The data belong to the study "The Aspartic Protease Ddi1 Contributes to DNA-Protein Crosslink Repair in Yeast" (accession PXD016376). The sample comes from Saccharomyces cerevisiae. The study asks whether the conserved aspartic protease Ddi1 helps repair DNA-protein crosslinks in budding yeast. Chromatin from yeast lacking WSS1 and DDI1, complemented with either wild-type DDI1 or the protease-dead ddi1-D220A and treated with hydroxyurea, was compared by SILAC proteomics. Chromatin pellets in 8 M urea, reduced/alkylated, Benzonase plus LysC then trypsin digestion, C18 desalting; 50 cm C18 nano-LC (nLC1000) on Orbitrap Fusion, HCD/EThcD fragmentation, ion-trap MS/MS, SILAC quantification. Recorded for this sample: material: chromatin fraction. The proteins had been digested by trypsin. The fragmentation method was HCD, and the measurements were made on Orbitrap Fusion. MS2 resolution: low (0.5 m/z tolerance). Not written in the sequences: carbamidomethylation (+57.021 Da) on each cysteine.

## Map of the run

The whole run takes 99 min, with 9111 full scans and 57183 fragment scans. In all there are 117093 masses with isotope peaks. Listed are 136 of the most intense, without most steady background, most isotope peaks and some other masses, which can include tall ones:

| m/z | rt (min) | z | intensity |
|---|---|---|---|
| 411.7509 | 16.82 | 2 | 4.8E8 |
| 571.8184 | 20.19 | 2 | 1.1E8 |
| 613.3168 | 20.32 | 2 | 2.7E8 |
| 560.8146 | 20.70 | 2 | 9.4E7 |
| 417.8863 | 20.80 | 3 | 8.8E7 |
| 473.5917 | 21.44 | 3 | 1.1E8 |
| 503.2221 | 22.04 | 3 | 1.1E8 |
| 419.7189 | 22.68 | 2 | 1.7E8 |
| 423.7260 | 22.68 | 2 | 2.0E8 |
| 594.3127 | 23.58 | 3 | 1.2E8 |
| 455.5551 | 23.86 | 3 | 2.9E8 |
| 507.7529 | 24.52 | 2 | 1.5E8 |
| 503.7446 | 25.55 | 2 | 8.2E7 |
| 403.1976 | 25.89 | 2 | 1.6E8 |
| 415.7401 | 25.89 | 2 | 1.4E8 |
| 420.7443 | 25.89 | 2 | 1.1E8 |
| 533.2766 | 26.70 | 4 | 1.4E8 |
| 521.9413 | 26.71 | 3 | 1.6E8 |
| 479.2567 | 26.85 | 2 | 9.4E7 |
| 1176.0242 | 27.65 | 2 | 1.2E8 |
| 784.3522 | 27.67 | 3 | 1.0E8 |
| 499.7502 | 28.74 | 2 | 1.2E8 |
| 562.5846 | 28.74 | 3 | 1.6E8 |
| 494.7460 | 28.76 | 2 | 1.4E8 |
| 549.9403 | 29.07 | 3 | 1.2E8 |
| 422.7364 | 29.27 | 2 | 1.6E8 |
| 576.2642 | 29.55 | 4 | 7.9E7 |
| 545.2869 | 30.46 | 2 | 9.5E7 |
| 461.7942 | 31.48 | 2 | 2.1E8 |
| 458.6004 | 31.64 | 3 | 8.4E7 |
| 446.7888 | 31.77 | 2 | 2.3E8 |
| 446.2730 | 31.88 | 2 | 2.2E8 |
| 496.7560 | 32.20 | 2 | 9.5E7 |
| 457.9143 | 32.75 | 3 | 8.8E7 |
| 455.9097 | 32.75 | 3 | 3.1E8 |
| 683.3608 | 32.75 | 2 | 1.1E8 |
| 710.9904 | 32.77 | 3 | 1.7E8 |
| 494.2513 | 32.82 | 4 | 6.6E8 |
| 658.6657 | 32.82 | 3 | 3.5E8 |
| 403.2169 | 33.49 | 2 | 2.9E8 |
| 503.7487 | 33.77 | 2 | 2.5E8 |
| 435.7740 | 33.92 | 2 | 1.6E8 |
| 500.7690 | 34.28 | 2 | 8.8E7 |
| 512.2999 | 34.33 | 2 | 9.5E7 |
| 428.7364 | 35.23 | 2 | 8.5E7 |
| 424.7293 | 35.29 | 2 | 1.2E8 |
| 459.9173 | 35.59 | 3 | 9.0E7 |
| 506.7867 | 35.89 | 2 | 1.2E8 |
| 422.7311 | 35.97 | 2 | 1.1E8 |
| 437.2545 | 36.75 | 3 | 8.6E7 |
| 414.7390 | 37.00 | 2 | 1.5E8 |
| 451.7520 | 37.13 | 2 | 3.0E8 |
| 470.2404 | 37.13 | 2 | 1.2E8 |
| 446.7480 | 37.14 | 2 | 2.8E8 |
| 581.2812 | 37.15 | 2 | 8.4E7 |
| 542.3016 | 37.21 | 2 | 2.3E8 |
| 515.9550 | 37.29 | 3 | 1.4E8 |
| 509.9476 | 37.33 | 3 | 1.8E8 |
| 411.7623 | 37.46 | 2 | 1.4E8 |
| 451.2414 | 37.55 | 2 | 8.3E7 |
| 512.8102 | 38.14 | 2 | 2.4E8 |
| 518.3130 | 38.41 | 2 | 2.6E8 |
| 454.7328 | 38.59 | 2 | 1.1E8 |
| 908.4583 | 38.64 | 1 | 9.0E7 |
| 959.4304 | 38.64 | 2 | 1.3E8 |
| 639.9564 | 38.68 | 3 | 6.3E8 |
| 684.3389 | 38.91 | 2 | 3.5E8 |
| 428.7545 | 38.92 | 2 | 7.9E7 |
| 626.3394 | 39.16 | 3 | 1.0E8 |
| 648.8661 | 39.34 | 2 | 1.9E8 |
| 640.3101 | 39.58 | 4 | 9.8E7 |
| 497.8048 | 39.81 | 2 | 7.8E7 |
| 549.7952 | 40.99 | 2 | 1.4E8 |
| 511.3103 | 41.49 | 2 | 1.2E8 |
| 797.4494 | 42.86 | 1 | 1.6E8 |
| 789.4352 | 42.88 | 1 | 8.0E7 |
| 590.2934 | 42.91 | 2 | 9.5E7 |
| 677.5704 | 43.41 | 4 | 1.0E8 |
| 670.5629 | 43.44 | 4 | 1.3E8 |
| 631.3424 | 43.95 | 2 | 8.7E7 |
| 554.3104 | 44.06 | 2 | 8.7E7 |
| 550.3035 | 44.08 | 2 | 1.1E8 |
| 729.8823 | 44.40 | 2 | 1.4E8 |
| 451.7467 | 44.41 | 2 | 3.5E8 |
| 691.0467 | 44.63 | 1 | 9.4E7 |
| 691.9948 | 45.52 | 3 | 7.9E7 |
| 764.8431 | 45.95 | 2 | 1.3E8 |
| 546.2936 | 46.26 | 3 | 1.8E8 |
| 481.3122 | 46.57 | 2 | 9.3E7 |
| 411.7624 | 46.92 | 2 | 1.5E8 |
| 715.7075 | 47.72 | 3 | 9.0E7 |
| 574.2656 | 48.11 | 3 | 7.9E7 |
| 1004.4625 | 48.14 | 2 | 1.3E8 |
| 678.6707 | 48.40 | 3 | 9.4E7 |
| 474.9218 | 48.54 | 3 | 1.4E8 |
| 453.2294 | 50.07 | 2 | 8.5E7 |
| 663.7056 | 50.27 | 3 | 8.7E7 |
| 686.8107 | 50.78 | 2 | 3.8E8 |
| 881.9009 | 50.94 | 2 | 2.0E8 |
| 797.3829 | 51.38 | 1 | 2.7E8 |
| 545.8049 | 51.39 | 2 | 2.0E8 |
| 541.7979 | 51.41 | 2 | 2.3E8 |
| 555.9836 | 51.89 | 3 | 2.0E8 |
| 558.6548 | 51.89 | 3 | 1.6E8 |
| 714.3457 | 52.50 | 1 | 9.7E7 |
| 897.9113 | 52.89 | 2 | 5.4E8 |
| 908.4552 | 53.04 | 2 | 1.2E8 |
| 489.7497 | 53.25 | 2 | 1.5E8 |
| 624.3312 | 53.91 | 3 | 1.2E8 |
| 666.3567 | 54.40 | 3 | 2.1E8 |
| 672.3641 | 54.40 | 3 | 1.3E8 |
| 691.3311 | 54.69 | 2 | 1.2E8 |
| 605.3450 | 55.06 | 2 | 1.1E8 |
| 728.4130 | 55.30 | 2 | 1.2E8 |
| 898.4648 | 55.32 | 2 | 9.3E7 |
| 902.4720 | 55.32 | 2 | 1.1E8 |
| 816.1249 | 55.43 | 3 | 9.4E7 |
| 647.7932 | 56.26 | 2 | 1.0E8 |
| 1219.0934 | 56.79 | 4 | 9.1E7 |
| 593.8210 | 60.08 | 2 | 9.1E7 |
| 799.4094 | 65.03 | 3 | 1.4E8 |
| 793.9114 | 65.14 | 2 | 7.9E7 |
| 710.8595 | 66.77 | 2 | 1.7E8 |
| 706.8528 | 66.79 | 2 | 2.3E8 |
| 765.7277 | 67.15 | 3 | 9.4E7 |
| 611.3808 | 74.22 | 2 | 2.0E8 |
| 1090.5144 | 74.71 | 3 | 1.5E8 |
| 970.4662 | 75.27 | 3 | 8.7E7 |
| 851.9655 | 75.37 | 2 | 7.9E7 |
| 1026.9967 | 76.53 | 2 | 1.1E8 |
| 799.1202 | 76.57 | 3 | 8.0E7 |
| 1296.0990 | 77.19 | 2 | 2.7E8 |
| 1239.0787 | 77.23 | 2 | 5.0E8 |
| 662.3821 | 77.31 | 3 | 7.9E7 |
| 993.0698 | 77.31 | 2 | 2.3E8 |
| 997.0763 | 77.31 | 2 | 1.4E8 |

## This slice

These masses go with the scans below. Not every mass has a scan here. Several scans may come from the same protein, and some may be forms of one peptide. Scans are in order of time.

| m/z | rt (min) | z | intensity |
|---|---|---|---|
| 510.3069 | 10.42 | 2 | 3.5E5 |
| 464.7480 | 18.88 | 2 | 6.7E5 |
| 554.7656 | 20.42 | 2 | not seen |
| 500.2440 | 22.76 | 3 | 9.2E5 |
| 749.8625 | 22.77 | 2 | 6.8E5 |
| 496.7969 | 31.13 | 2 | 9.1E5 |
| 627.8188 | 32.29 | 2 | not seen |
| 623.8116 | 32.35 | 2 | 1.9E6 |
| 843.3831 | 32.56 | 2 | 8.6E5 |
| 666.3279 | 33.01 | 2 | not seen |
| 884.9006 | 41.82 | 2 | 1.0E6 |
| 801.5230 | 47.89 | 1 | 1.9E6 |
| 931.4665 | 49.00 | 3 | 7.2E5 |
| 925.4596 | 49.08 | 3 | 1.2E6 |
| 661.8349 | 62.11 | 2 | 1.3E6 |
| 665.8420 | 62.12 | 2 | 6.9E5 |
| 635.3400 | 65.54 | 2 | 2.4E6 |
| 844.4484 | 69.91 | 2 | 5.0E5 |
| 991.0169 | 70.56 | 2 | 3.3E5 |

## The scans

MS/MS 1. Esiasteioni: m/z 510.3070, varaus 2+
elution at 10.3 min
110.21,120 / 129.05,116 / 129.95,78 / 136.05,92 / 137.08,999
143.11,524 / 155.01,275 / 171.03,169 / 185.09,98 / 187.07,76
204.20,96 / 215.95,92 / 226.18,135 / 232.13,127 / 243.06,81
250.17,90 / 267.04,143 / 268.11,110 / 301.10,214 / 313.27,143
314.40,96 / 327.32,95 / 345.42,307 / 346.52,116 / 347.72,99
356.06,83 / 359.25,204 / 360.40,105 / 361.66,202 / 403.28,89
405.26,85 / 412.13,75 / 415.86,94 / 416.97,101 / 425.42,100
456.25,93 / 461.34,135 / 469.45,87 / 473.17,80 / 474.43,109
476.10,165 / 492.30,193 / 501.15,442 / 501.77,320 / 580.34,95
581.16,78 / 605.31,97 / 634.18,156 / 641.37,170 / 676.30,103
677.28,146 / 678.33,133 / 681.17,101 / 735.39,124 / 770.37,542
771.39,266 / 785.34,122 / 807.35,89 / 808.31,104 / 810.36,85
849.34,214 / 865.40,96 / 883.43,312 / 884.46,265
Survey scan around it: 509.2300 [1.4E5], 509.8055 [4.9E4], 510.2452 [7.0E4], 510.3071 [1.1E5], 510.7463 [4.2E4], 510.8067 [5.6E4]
Putative peptide: K[Label:13C(6)15N(2)]LESQLSAK[Label:13C(6)15N(2)] (confident, 99%)
Peak identities: 155.01: y1; 226.18: y2; 313.27: y3; 641.37: y6; 770.37: y7; 883.43: y8; 250.17: b2; 865.40: b8; 137.08: y1-H2O; 232.13: b2-H2O; 501.15: p-H2O++; 771.39: y7 isotope

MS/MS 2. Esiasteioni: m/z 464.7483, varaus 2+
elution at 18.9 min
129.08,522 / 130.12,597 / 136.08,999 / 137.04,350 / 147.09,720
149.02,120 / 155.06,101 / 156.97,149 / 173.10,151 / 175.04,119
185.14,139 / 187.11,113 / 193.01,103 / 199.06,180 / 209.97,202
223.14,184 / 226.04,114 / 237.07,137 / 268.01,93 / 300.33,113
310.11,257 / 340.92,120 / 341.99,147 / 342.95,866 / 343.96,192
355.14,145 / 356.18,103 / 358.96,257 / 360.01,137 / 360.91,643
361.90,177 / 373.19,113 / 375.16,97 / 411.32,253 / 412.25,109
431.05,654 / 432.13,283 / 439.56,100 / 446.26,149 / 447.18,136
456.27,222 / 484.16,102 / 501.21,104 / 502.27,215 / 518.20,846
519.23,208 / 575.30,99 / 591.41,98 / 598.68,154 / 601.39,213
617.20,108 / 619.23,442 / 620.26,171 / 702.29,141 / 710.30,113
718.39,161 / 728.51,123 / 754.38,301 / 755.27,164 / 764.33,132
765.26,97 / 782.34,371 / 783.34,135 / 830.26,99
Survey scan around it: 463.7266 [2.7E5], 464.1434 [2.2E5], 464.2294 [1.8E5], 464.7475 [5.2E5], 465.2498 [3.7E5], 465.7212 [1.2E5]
Putative peptide: RFVDTYK (fairly confident, 85%)
Peak identities: 147.09: y1; 310.11: y2; 411.32: y3; 518.20: b4; 619.23: b5; 782.34: b6; 501.21: b4-NH3; 764.33: b6-H2O; 129.08: a1; 375.16: a3; 136.08: Imm-Y; 519.23: b4 isotope; 620.26: b5 isotope; 783.34: b6 isotope

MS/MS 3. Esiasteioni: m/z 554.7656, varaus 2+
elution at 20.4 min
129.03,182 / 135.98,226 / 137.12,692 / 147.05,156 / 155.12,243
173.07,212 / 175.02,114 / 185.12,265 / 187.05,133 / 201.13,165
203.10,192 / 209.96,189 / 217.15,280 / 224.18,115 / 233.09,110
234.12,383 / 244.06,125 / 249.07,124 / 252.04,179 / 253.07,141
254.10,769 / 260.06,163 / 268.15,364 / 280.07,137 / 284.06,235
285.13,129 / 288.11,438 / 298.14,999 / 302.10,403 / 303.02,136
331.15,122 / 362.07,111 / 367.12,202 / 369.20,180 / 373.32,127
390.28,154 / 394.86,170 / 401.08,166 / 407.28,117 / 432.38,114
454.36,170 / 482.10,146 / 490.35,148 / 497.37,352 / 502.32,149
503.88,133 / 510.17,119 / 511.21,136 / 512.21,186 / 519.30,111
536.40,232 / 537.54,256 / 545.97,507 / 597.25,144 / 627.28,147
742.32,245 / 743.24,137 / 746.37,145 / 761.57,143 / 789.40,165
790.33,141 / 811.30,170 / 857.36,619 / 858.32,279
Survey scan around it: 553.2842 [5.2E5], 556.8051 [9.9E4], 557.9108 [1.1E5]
Putative peptide: DK[Label:13C(6)15N(2)]DDDVDLR[Label:13C(6)15N(4)] (confident, 99%)
Peak identities: 185.12: y1; 298.14: y2; 512.21: y4; 627.28: y5; 742.32: y6; 857.36: y7; 497.37: y8++; 252.04: b2; 367.12: b3; 482.10: b4; 597.25: b5; 811.30: b7; 234.12: b2-H2O; 224.18: a2; 545.97: p-H2O++; 743.24: y6 isotope; 858.32: y7 isotope

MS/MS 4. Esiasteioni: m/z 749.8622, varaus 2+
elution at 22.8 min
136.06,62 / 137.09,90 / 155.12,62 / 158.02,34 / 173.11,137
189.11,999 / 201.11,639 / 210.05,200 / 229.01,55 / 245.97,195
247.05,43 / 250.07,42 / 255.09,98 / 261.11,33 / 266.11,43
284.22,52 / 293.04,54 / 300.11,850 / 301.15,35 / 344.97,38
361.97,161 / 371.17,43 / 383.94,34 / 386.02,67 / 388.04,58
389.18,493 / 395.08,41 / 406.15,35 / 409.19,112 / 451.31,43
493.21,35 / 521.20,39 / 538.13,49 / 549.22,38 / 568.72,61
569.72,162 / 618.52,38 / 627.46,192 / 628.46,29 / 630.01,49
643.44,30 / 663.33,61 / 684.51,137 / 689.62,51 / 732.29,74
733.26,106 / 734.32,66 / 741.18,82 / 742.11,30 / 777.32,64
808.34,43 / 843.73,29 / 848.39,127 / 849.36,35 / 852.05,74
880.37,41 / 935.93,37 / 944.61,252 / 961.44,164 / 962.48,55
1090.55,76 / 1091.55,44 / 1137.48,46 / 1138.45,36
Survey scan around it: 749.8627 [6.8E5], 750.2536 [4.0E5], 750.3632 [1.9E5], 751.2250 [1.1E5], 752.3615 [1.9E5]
Putative peptide: MNYELNANK[Label:13C(6)15N(2)]EEK[Label:13C(6)15N(2)] (confident, 99%)
Peak identities: 155.12: y1; 284.22: y2; 549.22: y4; 663.33: y5; 848.39: y7; 961.44: y8; 1090.55: y9; 627.46: y10++; 684.51: y11++; 245.97: b2; 409.19: b3; 538.13: b4; 137.09: y1-H2O; 266.11: y2-H2O; 395.08: y3-H2O; 229.01: b2-NH3; 521.20: b4-NH3; 808.34: a7; 136.06: Imm-Y; 849.36: y7 isotope; 962.48: y8 isotope; 1091.55: y9 isotope

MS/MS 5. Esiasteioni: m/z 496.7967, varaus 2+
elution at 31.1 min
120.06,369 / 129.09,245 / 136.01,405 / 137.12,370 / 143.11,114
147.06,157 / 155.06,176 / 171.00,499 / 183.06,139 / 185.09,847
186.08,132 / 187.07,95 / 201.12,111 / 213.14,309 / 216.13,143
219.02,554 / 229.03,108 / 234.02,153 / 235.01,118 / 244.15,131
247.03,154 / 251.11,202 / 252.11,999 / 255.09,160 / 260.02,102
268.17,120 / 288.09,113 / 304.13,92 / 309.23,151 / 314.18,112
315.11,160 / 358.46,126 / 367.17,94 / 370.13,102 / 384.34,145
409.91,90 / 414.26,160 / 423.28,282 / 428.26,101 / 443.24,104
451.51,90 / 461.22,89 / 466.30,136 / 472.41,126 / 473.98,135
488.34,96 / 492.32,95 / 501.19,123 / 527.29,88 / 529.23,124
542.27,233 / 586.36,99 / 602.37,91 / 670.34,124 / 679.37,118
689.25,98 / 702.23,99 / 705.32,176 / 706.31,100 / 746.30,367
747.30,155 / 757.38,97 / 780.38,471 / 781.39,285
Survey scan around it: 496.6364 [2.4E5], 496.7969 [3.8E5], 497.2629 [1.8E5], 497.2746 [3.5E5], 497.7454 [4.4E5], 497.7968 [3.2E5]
Putative peptide: LVTNVVDPK[Label:13C(6)15N(2)] (confident, 99%)
Peak identities: 155.06: y1; 252.11: y2; 367.17: y3; 466.30: y4; 679.37: y6; 780.38: y7; 213.14: b2; 314.18: b3; 428.26: b4; 527.29: b5; 185.09: a2; 781.39: y7 isotope

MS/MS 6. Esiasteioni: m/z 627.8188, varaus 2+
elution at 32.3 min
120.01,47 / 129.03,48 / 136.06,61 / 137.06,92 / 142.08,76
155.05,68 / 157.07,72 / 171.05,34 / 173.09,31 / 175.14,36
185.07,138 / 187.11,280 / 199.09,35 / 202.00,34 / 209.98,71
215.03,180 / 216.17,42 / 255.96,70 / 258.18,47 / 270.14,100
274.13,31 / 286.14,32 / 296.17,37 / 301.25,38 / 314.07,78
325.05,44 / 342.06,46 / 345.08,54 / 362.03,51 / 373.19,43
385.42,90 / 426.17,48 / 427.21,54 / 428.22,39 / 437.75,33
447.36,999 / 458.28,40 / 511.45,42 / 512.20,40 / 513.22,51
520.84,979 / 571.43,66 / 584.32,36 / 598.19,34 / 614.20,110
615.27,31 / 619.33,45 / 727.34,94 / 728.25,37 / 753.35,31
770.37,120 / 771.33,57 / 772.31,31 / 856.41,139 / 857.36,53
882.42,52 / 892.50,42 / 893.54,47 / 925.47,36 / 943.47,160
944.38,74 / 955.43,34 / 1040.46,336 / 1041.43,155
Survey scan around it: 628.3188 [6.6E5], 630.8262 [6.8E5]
Putative peptide: ITPSELTQDDK[Label:13C(6)15N(2)] (confident, 99%)
Peak identities: 155.05: y1; 270.14: y2; 513.22: y4; 614.20: y5; 727.34: y6; 856.41: y7; 943.47: y8; 1040.46: y9; 520.84: y9++; 215.03: b2; 137.06: y1-H2O; 925.47: y8-H2O; 187.11: a2; 615.27: y5 isotope; 728.25: y6 isotope; 857.36: y7 isotope; 944.38: y8 isotope; 1041.43: y9 isotope

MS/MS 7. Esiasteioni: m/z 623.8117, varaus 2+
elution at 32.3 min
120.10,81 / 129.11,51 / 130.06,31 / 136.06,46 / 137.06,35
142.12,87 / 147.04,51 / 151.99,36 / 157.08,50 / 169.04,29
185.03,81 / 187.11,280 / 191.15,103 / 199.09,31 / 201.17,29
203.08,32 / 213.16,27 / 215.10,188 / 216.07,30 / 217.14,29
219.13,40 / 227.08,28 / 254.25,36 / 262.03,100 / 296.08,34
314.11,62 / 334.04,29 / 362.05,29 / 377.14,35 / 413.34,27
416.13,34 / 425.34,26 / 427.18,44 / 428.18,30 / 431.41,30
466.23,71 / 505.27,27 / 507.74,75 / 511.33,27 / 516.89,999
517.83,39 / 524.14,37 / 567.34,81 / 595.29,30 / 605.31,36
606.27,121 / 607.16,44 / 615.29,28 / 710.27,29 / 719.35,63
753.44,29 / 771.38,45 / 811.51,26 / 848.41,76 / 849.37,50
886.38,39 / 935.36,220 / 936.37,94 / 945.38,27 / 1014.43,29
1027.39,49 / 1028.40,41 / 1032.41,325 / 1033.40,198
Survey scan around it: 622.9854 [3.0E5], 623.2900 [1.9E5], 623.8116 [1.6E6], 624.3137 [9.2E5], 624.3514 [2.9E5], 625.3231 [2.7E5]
Against scan 6, the neutral mass is about 8.01 Da lighter. The peaks in common include scan 6's b2. Moved by the same mass: scan 6's y1 to 147.04, y2 to 262.03, y4 to 505.27, y5 to 606.27, y6 to 719.35.
Putative peptide: ITPSELTQDDK (confident, 99%)
Peak identities: 147.04: y1; 262.03: y2; 377.14: y3; 505.27: y4; 606.27: y5; 719.35: y6; 848.41: y7; 935.36: y8; 1032.41: y9; 516.89: y9++; 567.34: y10++; 215.10: b2; 129.11: y1-H2O; 1014.43: y9-H2O; 187.11: a2; 607.16: y5 isotope; 849.37: y7 isotope; 936.37: y8 isotope; 1033.40: y9 isotope

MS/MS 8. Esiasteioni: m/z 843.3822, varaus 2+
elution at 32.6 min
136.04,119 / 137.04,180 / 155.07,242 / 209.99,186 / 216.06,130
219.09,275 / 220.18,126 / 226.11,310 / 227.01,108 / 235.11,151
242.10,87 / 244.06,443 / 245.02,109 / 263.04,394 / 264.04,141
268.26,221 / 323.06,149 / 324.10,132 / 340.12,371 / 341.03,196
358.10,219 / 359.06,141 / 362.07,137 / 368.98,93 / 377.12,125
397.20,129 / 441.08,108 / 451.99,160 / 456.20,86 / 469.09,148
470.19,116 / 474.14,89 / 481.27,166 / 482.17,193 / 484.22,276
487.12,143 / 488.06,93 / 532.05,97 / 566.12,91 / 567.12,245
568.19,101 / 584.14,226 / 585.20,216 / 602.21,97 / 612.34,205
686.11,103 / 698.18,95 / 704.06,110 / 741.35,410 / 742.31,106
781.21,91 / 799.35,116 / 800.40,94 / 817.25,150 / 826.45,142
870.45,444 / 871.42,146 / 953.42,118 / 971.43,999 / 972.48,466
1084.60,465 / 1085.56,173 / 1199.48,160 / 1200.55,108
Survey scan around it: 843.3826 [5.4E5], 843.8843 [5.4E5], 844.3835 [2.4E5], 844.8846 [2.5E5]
Putative peptide: ENNEDLTEEQSEIK[Label:13C(6)15N(2)] (confident, 99%)
Peak identities: 155.07: y1; 268.26: y2; 397.20: y3; 484.22: y4; 612.34: y5; 741.35: y6; 870.45: y7; 971.43: y8; 1084.60: y9; 1199.48: y10; 244.06: b2; 358.10: b3; 487.12: b4; 602.21: b5; 137.04: y1-H2O; 953.42: y8-H2O; 226.11: b2-H2O; 340.12: b3-H2O; 469.09: b4-H2O; 584.14: b5-H2O; 698.18: b6-NH3; 799.35: b7-NH3; 216.06: a2; 742.31: y6 isotope; 871.42: y7 isotope; 972.48: y8 isotope; 1085.56: y9 isotope; 1200.55: y10 isotope

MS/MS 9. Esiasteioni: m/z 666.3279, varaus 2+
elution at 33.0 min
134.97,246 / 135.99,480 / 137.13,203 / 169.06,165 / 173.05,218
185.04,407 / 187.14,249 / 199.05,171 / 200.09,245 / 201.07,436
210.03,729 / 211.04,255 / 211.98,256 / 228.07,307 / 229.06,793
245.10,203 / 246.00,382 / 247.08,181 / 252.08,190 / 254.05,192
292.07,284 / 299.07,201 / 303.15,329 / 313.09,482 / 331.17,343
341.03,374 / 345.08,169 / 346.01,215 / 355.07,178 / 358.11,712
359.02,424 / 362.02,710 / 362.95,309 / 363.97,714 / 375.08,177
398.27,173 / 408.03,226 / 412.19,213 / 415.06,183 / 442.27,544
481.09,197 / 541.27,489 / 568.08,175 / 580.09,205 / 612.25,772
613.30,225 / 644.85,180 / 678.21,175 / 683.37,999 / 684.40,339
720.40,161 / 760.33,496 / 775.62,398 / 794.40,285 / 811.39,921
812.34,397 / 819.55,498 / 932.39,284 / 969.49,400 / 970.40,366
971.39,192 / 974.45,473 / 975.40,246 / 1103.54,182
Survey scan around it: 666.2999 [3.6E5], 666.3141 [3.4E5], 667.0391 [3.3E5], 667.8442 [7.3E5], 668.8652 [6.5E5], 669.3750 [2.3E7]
Putative peptide: LDEYQAAVEQR[Label:13C(6)15N(4)] (confident, 99%)
Peak identities: 185.04: y1; 313.09: y2; 442.27: y3; 541.27: y4; 612.25: y5; 683.37: y6; 811.39: y7; 974.45: y8; 1103.54: y9; 229.06: b2; 358.11: b3; 720.40: b6; 794.40: y7-NH3; 201.07: a2; 135.99: Imm-Y; 613.30: y5 isotope; 684.40: y6 isotope; 812.34: y7 isotope; 975.40: y8 isotope

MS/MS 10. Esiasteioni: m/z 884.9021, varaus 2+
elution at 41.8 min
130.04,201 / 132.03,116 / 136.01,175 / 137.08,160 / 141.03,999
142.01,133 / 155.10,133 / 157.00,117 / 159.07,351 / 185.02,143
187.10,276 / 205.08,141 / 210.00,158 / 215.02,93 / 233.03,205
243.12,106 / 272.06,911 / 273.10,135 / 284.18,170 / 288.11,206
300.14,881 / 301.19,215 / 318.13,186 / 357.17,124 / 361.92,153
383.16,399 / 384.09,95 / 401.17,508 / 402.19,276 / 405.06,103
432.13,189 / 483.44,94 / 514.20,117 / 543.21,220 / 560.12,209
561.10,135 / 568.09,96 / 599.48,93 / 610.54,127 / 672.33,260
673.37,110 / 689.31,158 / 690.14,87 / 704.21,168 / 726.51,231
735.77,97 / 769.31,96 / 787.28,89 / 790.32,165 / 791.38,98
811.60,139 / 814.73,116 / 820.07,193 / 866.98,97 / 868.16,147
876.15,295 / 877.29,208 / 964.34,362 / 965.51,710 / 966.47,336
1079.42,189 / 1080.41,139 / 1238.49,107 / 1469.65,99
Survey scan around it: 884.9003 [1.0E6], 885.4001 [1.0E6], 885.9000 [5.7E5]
Putative peptide: IWTMGTDSSTEQNYK[Label:13C(6)15N(2)] (confident, 99%)
Peak identities: 155.10: y1; 318.13: y2; 432.13: y3; 560.12: y4; 689.31: y5; 790.32: y6; 964.34: y8; 1079.42: y9; 1469.65: y13; 300.14: b2; 401.17: b3; 543.21: y4-NH3; 383.16: b3-H2O; 514.20: b4-H2O; 787.28: b7-H2O; 272.06: a2; 672.33: b6-H2O or y5-NH3; 136.01: Imm-Y; 159.07: Imm-W; 384.09: b3-H2O isotope; 690.14: y5 isotope; 791.38: y6 isotope

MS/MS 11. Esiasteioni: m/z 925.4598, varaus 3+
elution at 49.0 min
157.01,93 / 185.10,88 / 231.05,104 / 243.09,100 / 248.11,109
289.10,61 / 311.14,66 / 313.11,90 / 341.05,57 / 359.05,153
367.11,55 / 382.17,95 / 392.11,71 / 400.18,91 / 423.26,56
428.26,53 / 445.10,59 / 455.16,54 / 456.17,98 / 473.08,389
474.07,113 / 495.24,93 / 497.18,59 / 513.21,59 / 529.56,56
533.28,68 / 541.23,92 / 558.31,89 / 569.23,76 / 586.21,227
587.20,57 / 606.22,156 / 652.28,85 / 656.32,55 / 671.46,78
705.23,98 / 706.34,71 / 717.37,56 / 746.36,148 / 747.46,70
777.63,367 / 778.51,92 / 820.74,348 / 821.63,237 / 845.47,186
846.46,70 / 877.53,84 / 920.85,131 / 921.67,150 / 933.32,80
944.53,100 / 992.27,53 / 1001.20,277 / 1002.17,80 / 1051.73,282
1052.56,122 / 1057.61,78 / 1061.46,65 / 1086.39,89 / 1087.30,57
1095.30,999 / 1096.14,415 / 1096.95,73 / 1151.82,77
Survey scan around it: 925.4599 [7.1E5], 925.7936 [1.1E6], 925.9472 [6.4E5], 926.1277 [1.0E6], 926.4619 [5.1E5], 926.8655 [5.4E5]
Putative peptide: DDQNISTCSLSPDGQVLVVGRPSTTK (confident, 99%)
Peak identities: 248.11: y2; 533.28: y5; 746.36: y7; 845.47: y8; 423.26: y8++; 944.53: y9; 1057.61: y10; 777.63: y15++; 820.74: y16++; 877.53: y17++; 920.85: y18++; 1001.20: y19++; 1051.73: y20++; 1095.30: y21++; 1151.82: y22++; 231.05: b2; 359.05: b3; 473.08: b4; 586.21: b5; 717.37: b13++; 341.05: b3-H2O; 455.16: b4-H2O; 456.17: b4-NH3; 569.23: b5-NH3; 445.10: a4; 474.07: b4 isotope; 587.20: b5 isotope; 747.46: y7 isotope; 846.46: y8 isotope

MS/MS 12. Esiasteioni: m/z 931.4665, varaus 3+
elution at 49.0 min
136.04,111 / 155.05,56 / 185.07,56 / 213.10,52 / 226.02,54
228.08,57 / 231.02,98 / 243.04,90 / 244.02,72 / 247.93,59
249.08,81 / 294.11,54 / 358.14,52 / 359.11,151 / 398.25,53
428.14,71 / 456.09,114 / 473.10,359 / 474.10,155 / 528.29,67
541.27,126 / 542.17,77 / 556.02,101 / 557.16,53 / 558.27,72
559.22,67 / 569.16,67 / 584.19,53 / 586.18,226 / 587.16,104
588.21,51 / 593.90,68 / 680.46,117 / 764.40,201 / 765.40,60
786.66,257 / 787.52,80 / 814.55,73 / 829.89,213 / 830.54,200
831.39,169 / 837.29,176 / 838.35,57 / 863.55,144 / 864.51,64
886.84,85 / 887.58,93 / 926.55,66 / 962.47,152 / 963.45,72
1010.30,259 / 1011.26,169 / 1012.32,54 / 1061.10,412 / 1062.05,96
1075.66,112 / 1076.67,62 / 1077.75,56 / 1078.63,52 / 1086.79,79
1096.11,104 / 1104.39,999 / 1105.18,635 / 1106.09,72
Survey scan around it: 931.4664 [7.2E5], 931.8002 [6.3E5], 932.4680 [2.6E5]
Against scan 11, the neutral mass is about 18.02 Da heavier. The peaks in common include scan 11's b2, b3, b4 and b5. Moved by the same mass, divided by the ion's charge: scan 11's y7 to 764.40, y8 to 863.55, y9 to 962.47, y10 to 1075.66, y15++ to 786.66.
Putative peptide: DDQNISTCSLSPDGQVLVVGR[Label:13C(6)15N(4)]PSTTK[Label:13C(6)15N(2)] (confident, 99%)
Peak identities: 155.05: y1; 541.27: y5; 764.40: y7; 863.55: y8; 962.47: y9; 1075.66: y10; 680.46: y13++; 786.66: y15++; 829.89: y16++; 886.84: y17++; 1010.30: y19++; 1104.39: y21++; 231.02: b2; 359.11: b3; 473.10: b4; 586.18: b5; 213.10: b2-H2O; 456.09: b4-NH3; 569.16: b5-NH3; 474.10: b4 isotope; 587.16: b5 isotope; 765.40: y7 isotope; 864.51: y8 isotope; 963.45: y9 isotope; 1076.67: y10 isotope

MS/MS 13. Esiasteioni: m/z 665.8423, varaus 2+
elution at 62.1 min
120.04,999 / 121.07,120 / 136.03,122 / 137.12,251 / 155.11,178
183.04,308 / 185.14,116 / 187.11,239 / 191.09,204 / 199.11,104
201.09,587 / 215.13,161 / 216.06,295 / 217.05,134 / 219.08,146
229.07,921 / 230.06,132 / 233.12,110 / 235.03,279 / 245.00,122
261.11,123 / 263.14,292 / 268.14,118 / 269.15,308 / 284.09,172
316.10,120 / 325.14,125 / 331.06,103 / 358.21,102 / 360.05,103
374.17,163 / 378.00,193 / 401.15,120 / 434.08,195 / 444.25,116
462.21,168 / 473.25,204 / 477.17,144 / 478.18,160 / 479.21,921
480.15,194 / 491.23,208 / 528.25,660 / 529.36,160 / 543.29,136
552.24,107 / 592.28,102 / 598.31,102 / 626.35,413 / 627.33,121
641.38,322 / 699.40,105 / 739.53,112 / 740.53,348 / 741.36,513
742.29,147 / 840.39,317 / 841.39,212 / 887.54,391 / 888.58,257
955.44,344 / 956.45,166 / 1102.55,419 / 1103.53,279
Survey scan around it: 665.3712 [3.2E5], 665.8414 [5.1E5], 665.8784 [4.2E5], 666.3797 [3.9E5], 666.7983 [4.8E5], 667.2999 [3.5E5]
Putative peptide: IDFDVDFPINK[Label:13C(6)15N(2)] (confident, 99%)
Peak identities: 155.11: y1; 269.15: y2; 479.21: y4; 626.35: y5; 741.36: y6; 840.39: y7; 955.44: y8; 478.18: y8++; 1102.55: y9; 229.07: b2; 491.23: b4; 137.12: y1-H2O; 462.21: y4-NH3; 358.21: b3-H2O; 473.25: b4-H2O; 201.09: a2; 120.04: Imm-F; 480.15: y4 isotope; 627.33: y5 isotope; 742.29: y6 isotope; 841.39: y7 isotope; 956.45: y8 isotope; 1103.53: y9 isotope

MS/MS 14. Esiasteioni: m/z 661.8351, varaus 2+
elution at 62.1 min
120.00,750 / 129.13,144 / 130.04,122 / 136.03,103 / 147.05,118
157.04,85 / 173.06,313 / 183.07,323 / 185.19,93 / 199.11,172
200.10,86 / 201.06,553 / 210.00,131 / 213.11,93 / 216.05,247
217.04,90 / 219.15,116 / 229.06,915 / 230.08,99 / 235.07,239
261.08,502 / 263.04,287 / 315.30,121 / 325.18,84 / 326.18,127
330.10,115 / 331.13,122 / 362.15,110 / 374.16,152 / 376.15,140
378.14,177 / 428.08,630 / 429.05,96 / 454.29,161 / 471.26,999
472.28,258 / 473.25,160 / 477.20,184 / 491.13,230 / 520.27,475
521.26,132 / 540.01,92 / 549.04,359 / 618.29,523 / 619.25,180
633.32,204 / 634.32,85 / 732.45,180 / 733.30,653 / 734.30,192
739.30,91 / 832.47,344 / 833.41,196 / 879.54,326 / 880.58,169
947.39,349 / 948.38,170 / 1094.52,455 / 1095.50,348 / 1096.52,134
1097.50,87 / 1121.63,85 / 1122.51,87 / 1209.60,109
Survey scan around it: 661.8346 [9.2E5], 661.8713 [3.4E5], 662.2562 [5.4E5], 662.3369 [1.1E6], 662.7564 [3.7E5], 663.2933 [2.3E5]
Against scan 13, this peptide measures about 8.01 Da lighter. Recurring here: that scan's b2 and b4. Moved by the same mass: scan 13's y1 to 147.05, y2 to 261.08, y4 to 471.26, y5 to 618.29, y6 to 733.30.
Putative peptide: IDFDVDFPINK (confident, 99%)
Peak identities: 147.05: y1; 261.08: y2; 374.16: y3; 471.26: y4; 618.29: y5; 733.30: y6; 832.47: y7; 947.39: y8; 1094.52: y9; 1209.60: y10; 229.06: b2; 376.15: b3; 491.13: b4; 129.13: y1-H2O; 454.29: y4-NH3; 201.06: a2; 120.00: Imm-F; 472.28: y4 isotope; 619.25: y5 isotope; 734.30: y6 isotope; 833.41: y7 isotope; 948.38: y8 isotope; 1095.50: y9 isotope

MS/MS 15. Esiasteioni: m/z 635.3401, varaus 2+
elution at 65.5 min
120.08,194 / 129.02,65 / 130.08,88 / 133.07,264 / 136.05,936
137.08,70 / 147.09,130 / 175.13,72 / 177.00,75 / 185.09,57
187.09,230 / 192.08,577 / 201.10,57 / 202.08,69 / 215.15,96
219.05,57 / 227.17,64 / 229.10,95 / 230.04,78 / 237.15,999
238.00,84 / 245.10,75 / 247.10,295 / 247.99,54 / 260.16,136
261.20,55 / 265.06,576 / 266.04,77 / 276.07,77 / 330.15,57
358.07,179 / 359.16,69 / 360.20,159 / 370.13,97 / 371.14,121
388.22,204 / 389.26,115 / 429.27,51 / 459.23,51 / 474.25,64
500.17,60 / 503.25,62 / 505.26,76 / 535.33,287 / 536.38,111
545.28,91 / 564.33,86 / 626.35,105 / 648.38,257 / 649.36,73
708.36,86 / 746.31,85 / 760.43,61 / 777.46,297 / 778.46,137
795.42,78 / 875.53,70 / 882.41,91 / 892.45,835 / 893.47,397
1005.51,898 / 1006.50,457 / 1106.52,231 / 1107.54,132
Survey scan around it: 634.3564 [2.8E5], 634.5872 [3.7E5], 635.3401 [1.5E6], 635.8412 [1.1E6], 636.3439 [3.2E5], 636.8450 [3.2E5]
Putative peptide: YTIDELFQLK (confident, 99%)
Peak identities: 147.09: y1; 260.16: y2; 388.22: y3; 535.33: y4; 648.38: y5; 777.46: y6; 892.45: y7; 1005.51: y8; 503.25: y8++; 265.06: b2; 882.41: b7; 129.02: y1-H2O; 130.08: y1-NH3; 370.13: y3-H2O; 371.14: y3-NH3; 760.43: y6-NH3; 875.53: y7-NH3; 247.10: b2-H2O; 360.20: b3-H2O; 237.15: a2; 1106.52: y9 or b9-NH3; 626.35: p-H2O++; 120.08: Imm-F; 536.38: y4 isotope; 649.36: y5 isotope; 778.46: y6 isotope; 893.47: y7 isotope; 1006.50: y8 isotope

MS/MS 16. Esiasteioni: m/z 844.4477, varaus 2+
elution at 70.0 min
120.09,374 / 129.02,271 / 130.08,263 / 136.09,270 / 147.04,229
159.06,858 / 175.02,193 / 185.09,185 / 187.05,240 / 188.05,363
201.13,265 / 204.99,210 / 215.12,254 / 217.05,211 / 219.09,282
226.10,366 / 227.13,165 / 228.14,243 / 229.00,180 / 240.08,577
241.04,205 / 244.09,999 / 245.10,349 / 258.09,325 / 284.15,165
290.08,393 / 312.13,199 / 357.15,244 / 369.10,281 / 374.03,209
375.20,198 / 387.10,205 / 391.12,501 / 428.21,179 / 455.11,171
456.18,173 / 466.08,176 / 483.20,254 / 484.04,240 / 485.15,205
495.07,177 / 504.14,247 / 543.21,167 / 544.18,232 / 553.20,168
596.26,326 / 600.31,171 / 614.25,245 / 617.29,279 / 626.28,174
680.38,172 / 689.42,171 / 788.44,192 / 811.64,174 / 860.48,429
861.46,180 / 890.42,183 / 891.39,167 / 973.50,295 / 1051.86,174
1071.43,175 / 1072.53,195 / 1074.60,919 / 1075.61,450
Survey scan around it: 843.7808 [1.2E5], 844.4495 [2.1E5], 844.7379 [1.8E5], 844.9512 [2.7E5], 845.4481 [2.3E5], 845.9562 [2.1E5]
Putative peptide: EQENITIQDLLFPK (confident, 99%)
Peak identities: 147.04: y1; 244.09: y2; 391.12: y3; 504.14: y4; 617.29: y5; 860.48: y7; 973.50: y8; 1074.60: y9; 258.09: b2; 387.10: b3; 614.25: b5; 1071.43: b9; 129.02: y1-H2O; 226.10: y2-H2O; 600.31: y5-NH3; 240.08: b2-H2O; 369.10: b3-H2O; 483.20: b4-H2O; 596.26: b5-H2O; 120.09: Imm-F; 861.46: y7 isotope; 1075.61: y9 isotope

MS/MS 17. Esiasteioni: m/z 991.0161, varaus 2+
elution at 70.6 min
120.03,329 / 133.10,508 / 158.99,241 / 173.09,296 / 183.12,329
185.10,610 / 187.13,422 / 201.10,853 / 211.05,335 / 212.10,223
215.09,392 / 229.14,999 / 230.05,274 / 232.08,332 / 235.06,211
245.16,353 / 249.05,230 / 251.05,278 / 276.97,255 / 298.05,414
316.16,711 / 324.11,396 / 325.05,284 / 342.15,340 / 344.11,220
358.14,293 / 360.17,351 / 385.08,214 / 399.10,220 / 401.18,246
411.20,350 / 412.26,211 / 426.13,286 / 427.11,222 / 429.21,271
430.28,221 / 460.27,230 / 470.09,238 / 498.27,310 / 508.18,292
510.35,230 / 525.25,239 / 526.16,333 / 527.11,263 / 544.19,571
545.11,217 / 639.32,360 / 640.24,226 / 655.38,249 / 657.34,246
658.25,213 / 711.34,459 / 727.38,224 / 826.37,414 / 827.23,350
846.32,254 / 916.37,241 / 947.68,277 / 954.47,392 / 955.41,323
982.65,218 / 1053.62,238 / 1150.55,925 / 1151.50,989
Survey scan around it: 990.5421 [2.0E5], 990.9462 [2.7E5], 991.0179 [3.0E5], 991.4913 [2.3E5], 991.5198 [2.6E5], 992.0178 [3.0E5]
Putative peptide: EVLSDLSSPVQDWNLLR[Label:13C(6)15N(4)] (confident, 99%)
Peak identities: 185.10: y1; 298.05: y2; 411.20: y3; 525.25: y4; 711.34: y5; 826.37: y6; 954.47: y7; 1053.62: y8; 1150.55: y9; 229.14: b2; 342.15: b3; 429.21: b4; 544.19: b5; 657.34: b6; 508.18: y4-NH3; 211.05: b2-H2O; 324.11: b3-H2O; 526.16: b5-H2O; 639.32: b6-H2O; 201.10: a2; 401.18: a4; 158.99: Imm-W; 545.11: b5 isotope

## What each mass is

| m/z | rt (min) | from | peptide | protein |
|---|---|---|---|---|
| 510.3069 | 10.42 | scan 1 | K[Label:13C(6)15N(2)]LESQLSAK[Label:13C(6)15N(2)] | MGE1 |
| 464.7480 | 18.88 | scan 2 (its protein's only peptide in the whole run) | RFVDTYK | MTQ2 (rests on one peptide) |
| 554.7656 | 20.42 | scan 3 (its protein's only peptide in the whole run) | DK[Label:13C(6)15N(2)]DDDVDLR[Label:13C(6)15N(4)] | YGR237C (rests on one peptide) |
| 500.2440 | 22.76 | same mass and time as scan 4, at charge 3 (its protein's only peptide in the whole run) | MNYELNANK[Label:13C(6)15N(2)]EEK[Label:13C(6)15N(2)] | YGR026W (rests on one peptide) |
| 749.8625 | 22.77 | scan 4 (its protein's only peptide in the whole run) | MNYELNANK[Label:13C(6)15N(2)]EEK[Label:13C(6)15N(2)] | YGR026W (rests on one peptide) |
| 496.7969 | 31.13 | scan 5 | LVTNVVDPK[Label:13C(6)15N(2)] | NUP188 |
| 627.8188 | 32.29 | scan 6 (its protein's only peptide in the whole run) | ITPSELTQDDK[Label:13C(6)15N(2)] | KRE9 (rests on one peptide) |
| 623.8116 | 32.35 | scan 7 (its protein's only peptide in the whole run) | ITPSELTQDDK | KRE9 (rests on one peptide) |
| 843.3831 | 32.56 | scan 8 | ENNEDLTEEQSEIK[Label:13C(6)15N(2)] | MGE1 |
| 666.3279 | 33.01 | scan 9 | LDEYQAAVEQR[Label:13C(6)15N(4)] | DPB4 |
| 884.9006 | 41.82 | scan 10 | IWTMGTDSSTEQNYK[Label:13C(6)15N(2)] | UTP4 |
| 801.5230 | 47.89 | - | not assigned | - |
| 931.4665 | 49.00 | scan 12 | DDQNISTCSLSPDGQVLVVGR[Label:13C(6)15N(4)]PSTTK[Label:13C(6)15N(2)] | UTP4 |
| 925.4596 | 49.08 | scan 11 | DDQNISTCSLSPDGQVLVVGRPSTTK | UTP4 |
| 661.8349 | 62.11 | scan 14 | IDFDVDFPINK | UTP4 |
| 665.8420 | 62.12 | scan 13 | IDFDVDFPINK[Label:13C(6)15N(2)] | UTP4 |
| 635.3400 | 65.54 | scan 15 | YTIDELFQLK | CAF20 |
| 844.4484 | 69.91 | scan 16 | EQENITIQDLLFPK | DPB4 |
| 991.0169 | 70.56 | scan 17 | EVLSDLSSPVQDWNLLR[Label:13C(6)15N(4)] | NUP188 |

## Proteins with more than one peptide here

- Scans 1 and 8: 2 peptides of GrpE protein homolog, mitochondrial (MGE1, P38523). These scans cover residues 55-77 of its 228 residues.
- Scans 5 and 17: 2 peptides of Nucleoporin NUP188 (NUP188, P52593). These scans cover residues 597-605 and 934-950 of its 1655 residues.
- Scans 9 and 16: 2 peptides of DNA polymerase epsilon subunit D (DPB4, Q04603). These scans cover residues 22-35 and 115-125 of its 196 residues.
- Scans 10, 11, 12, 13 and 14: 3 peptides of U3 small nucleolar RNA-associated protein 4 (UTP4, Q06679). These scans cover residues 401-415, 424-449 and 657-667 of its 776 residues.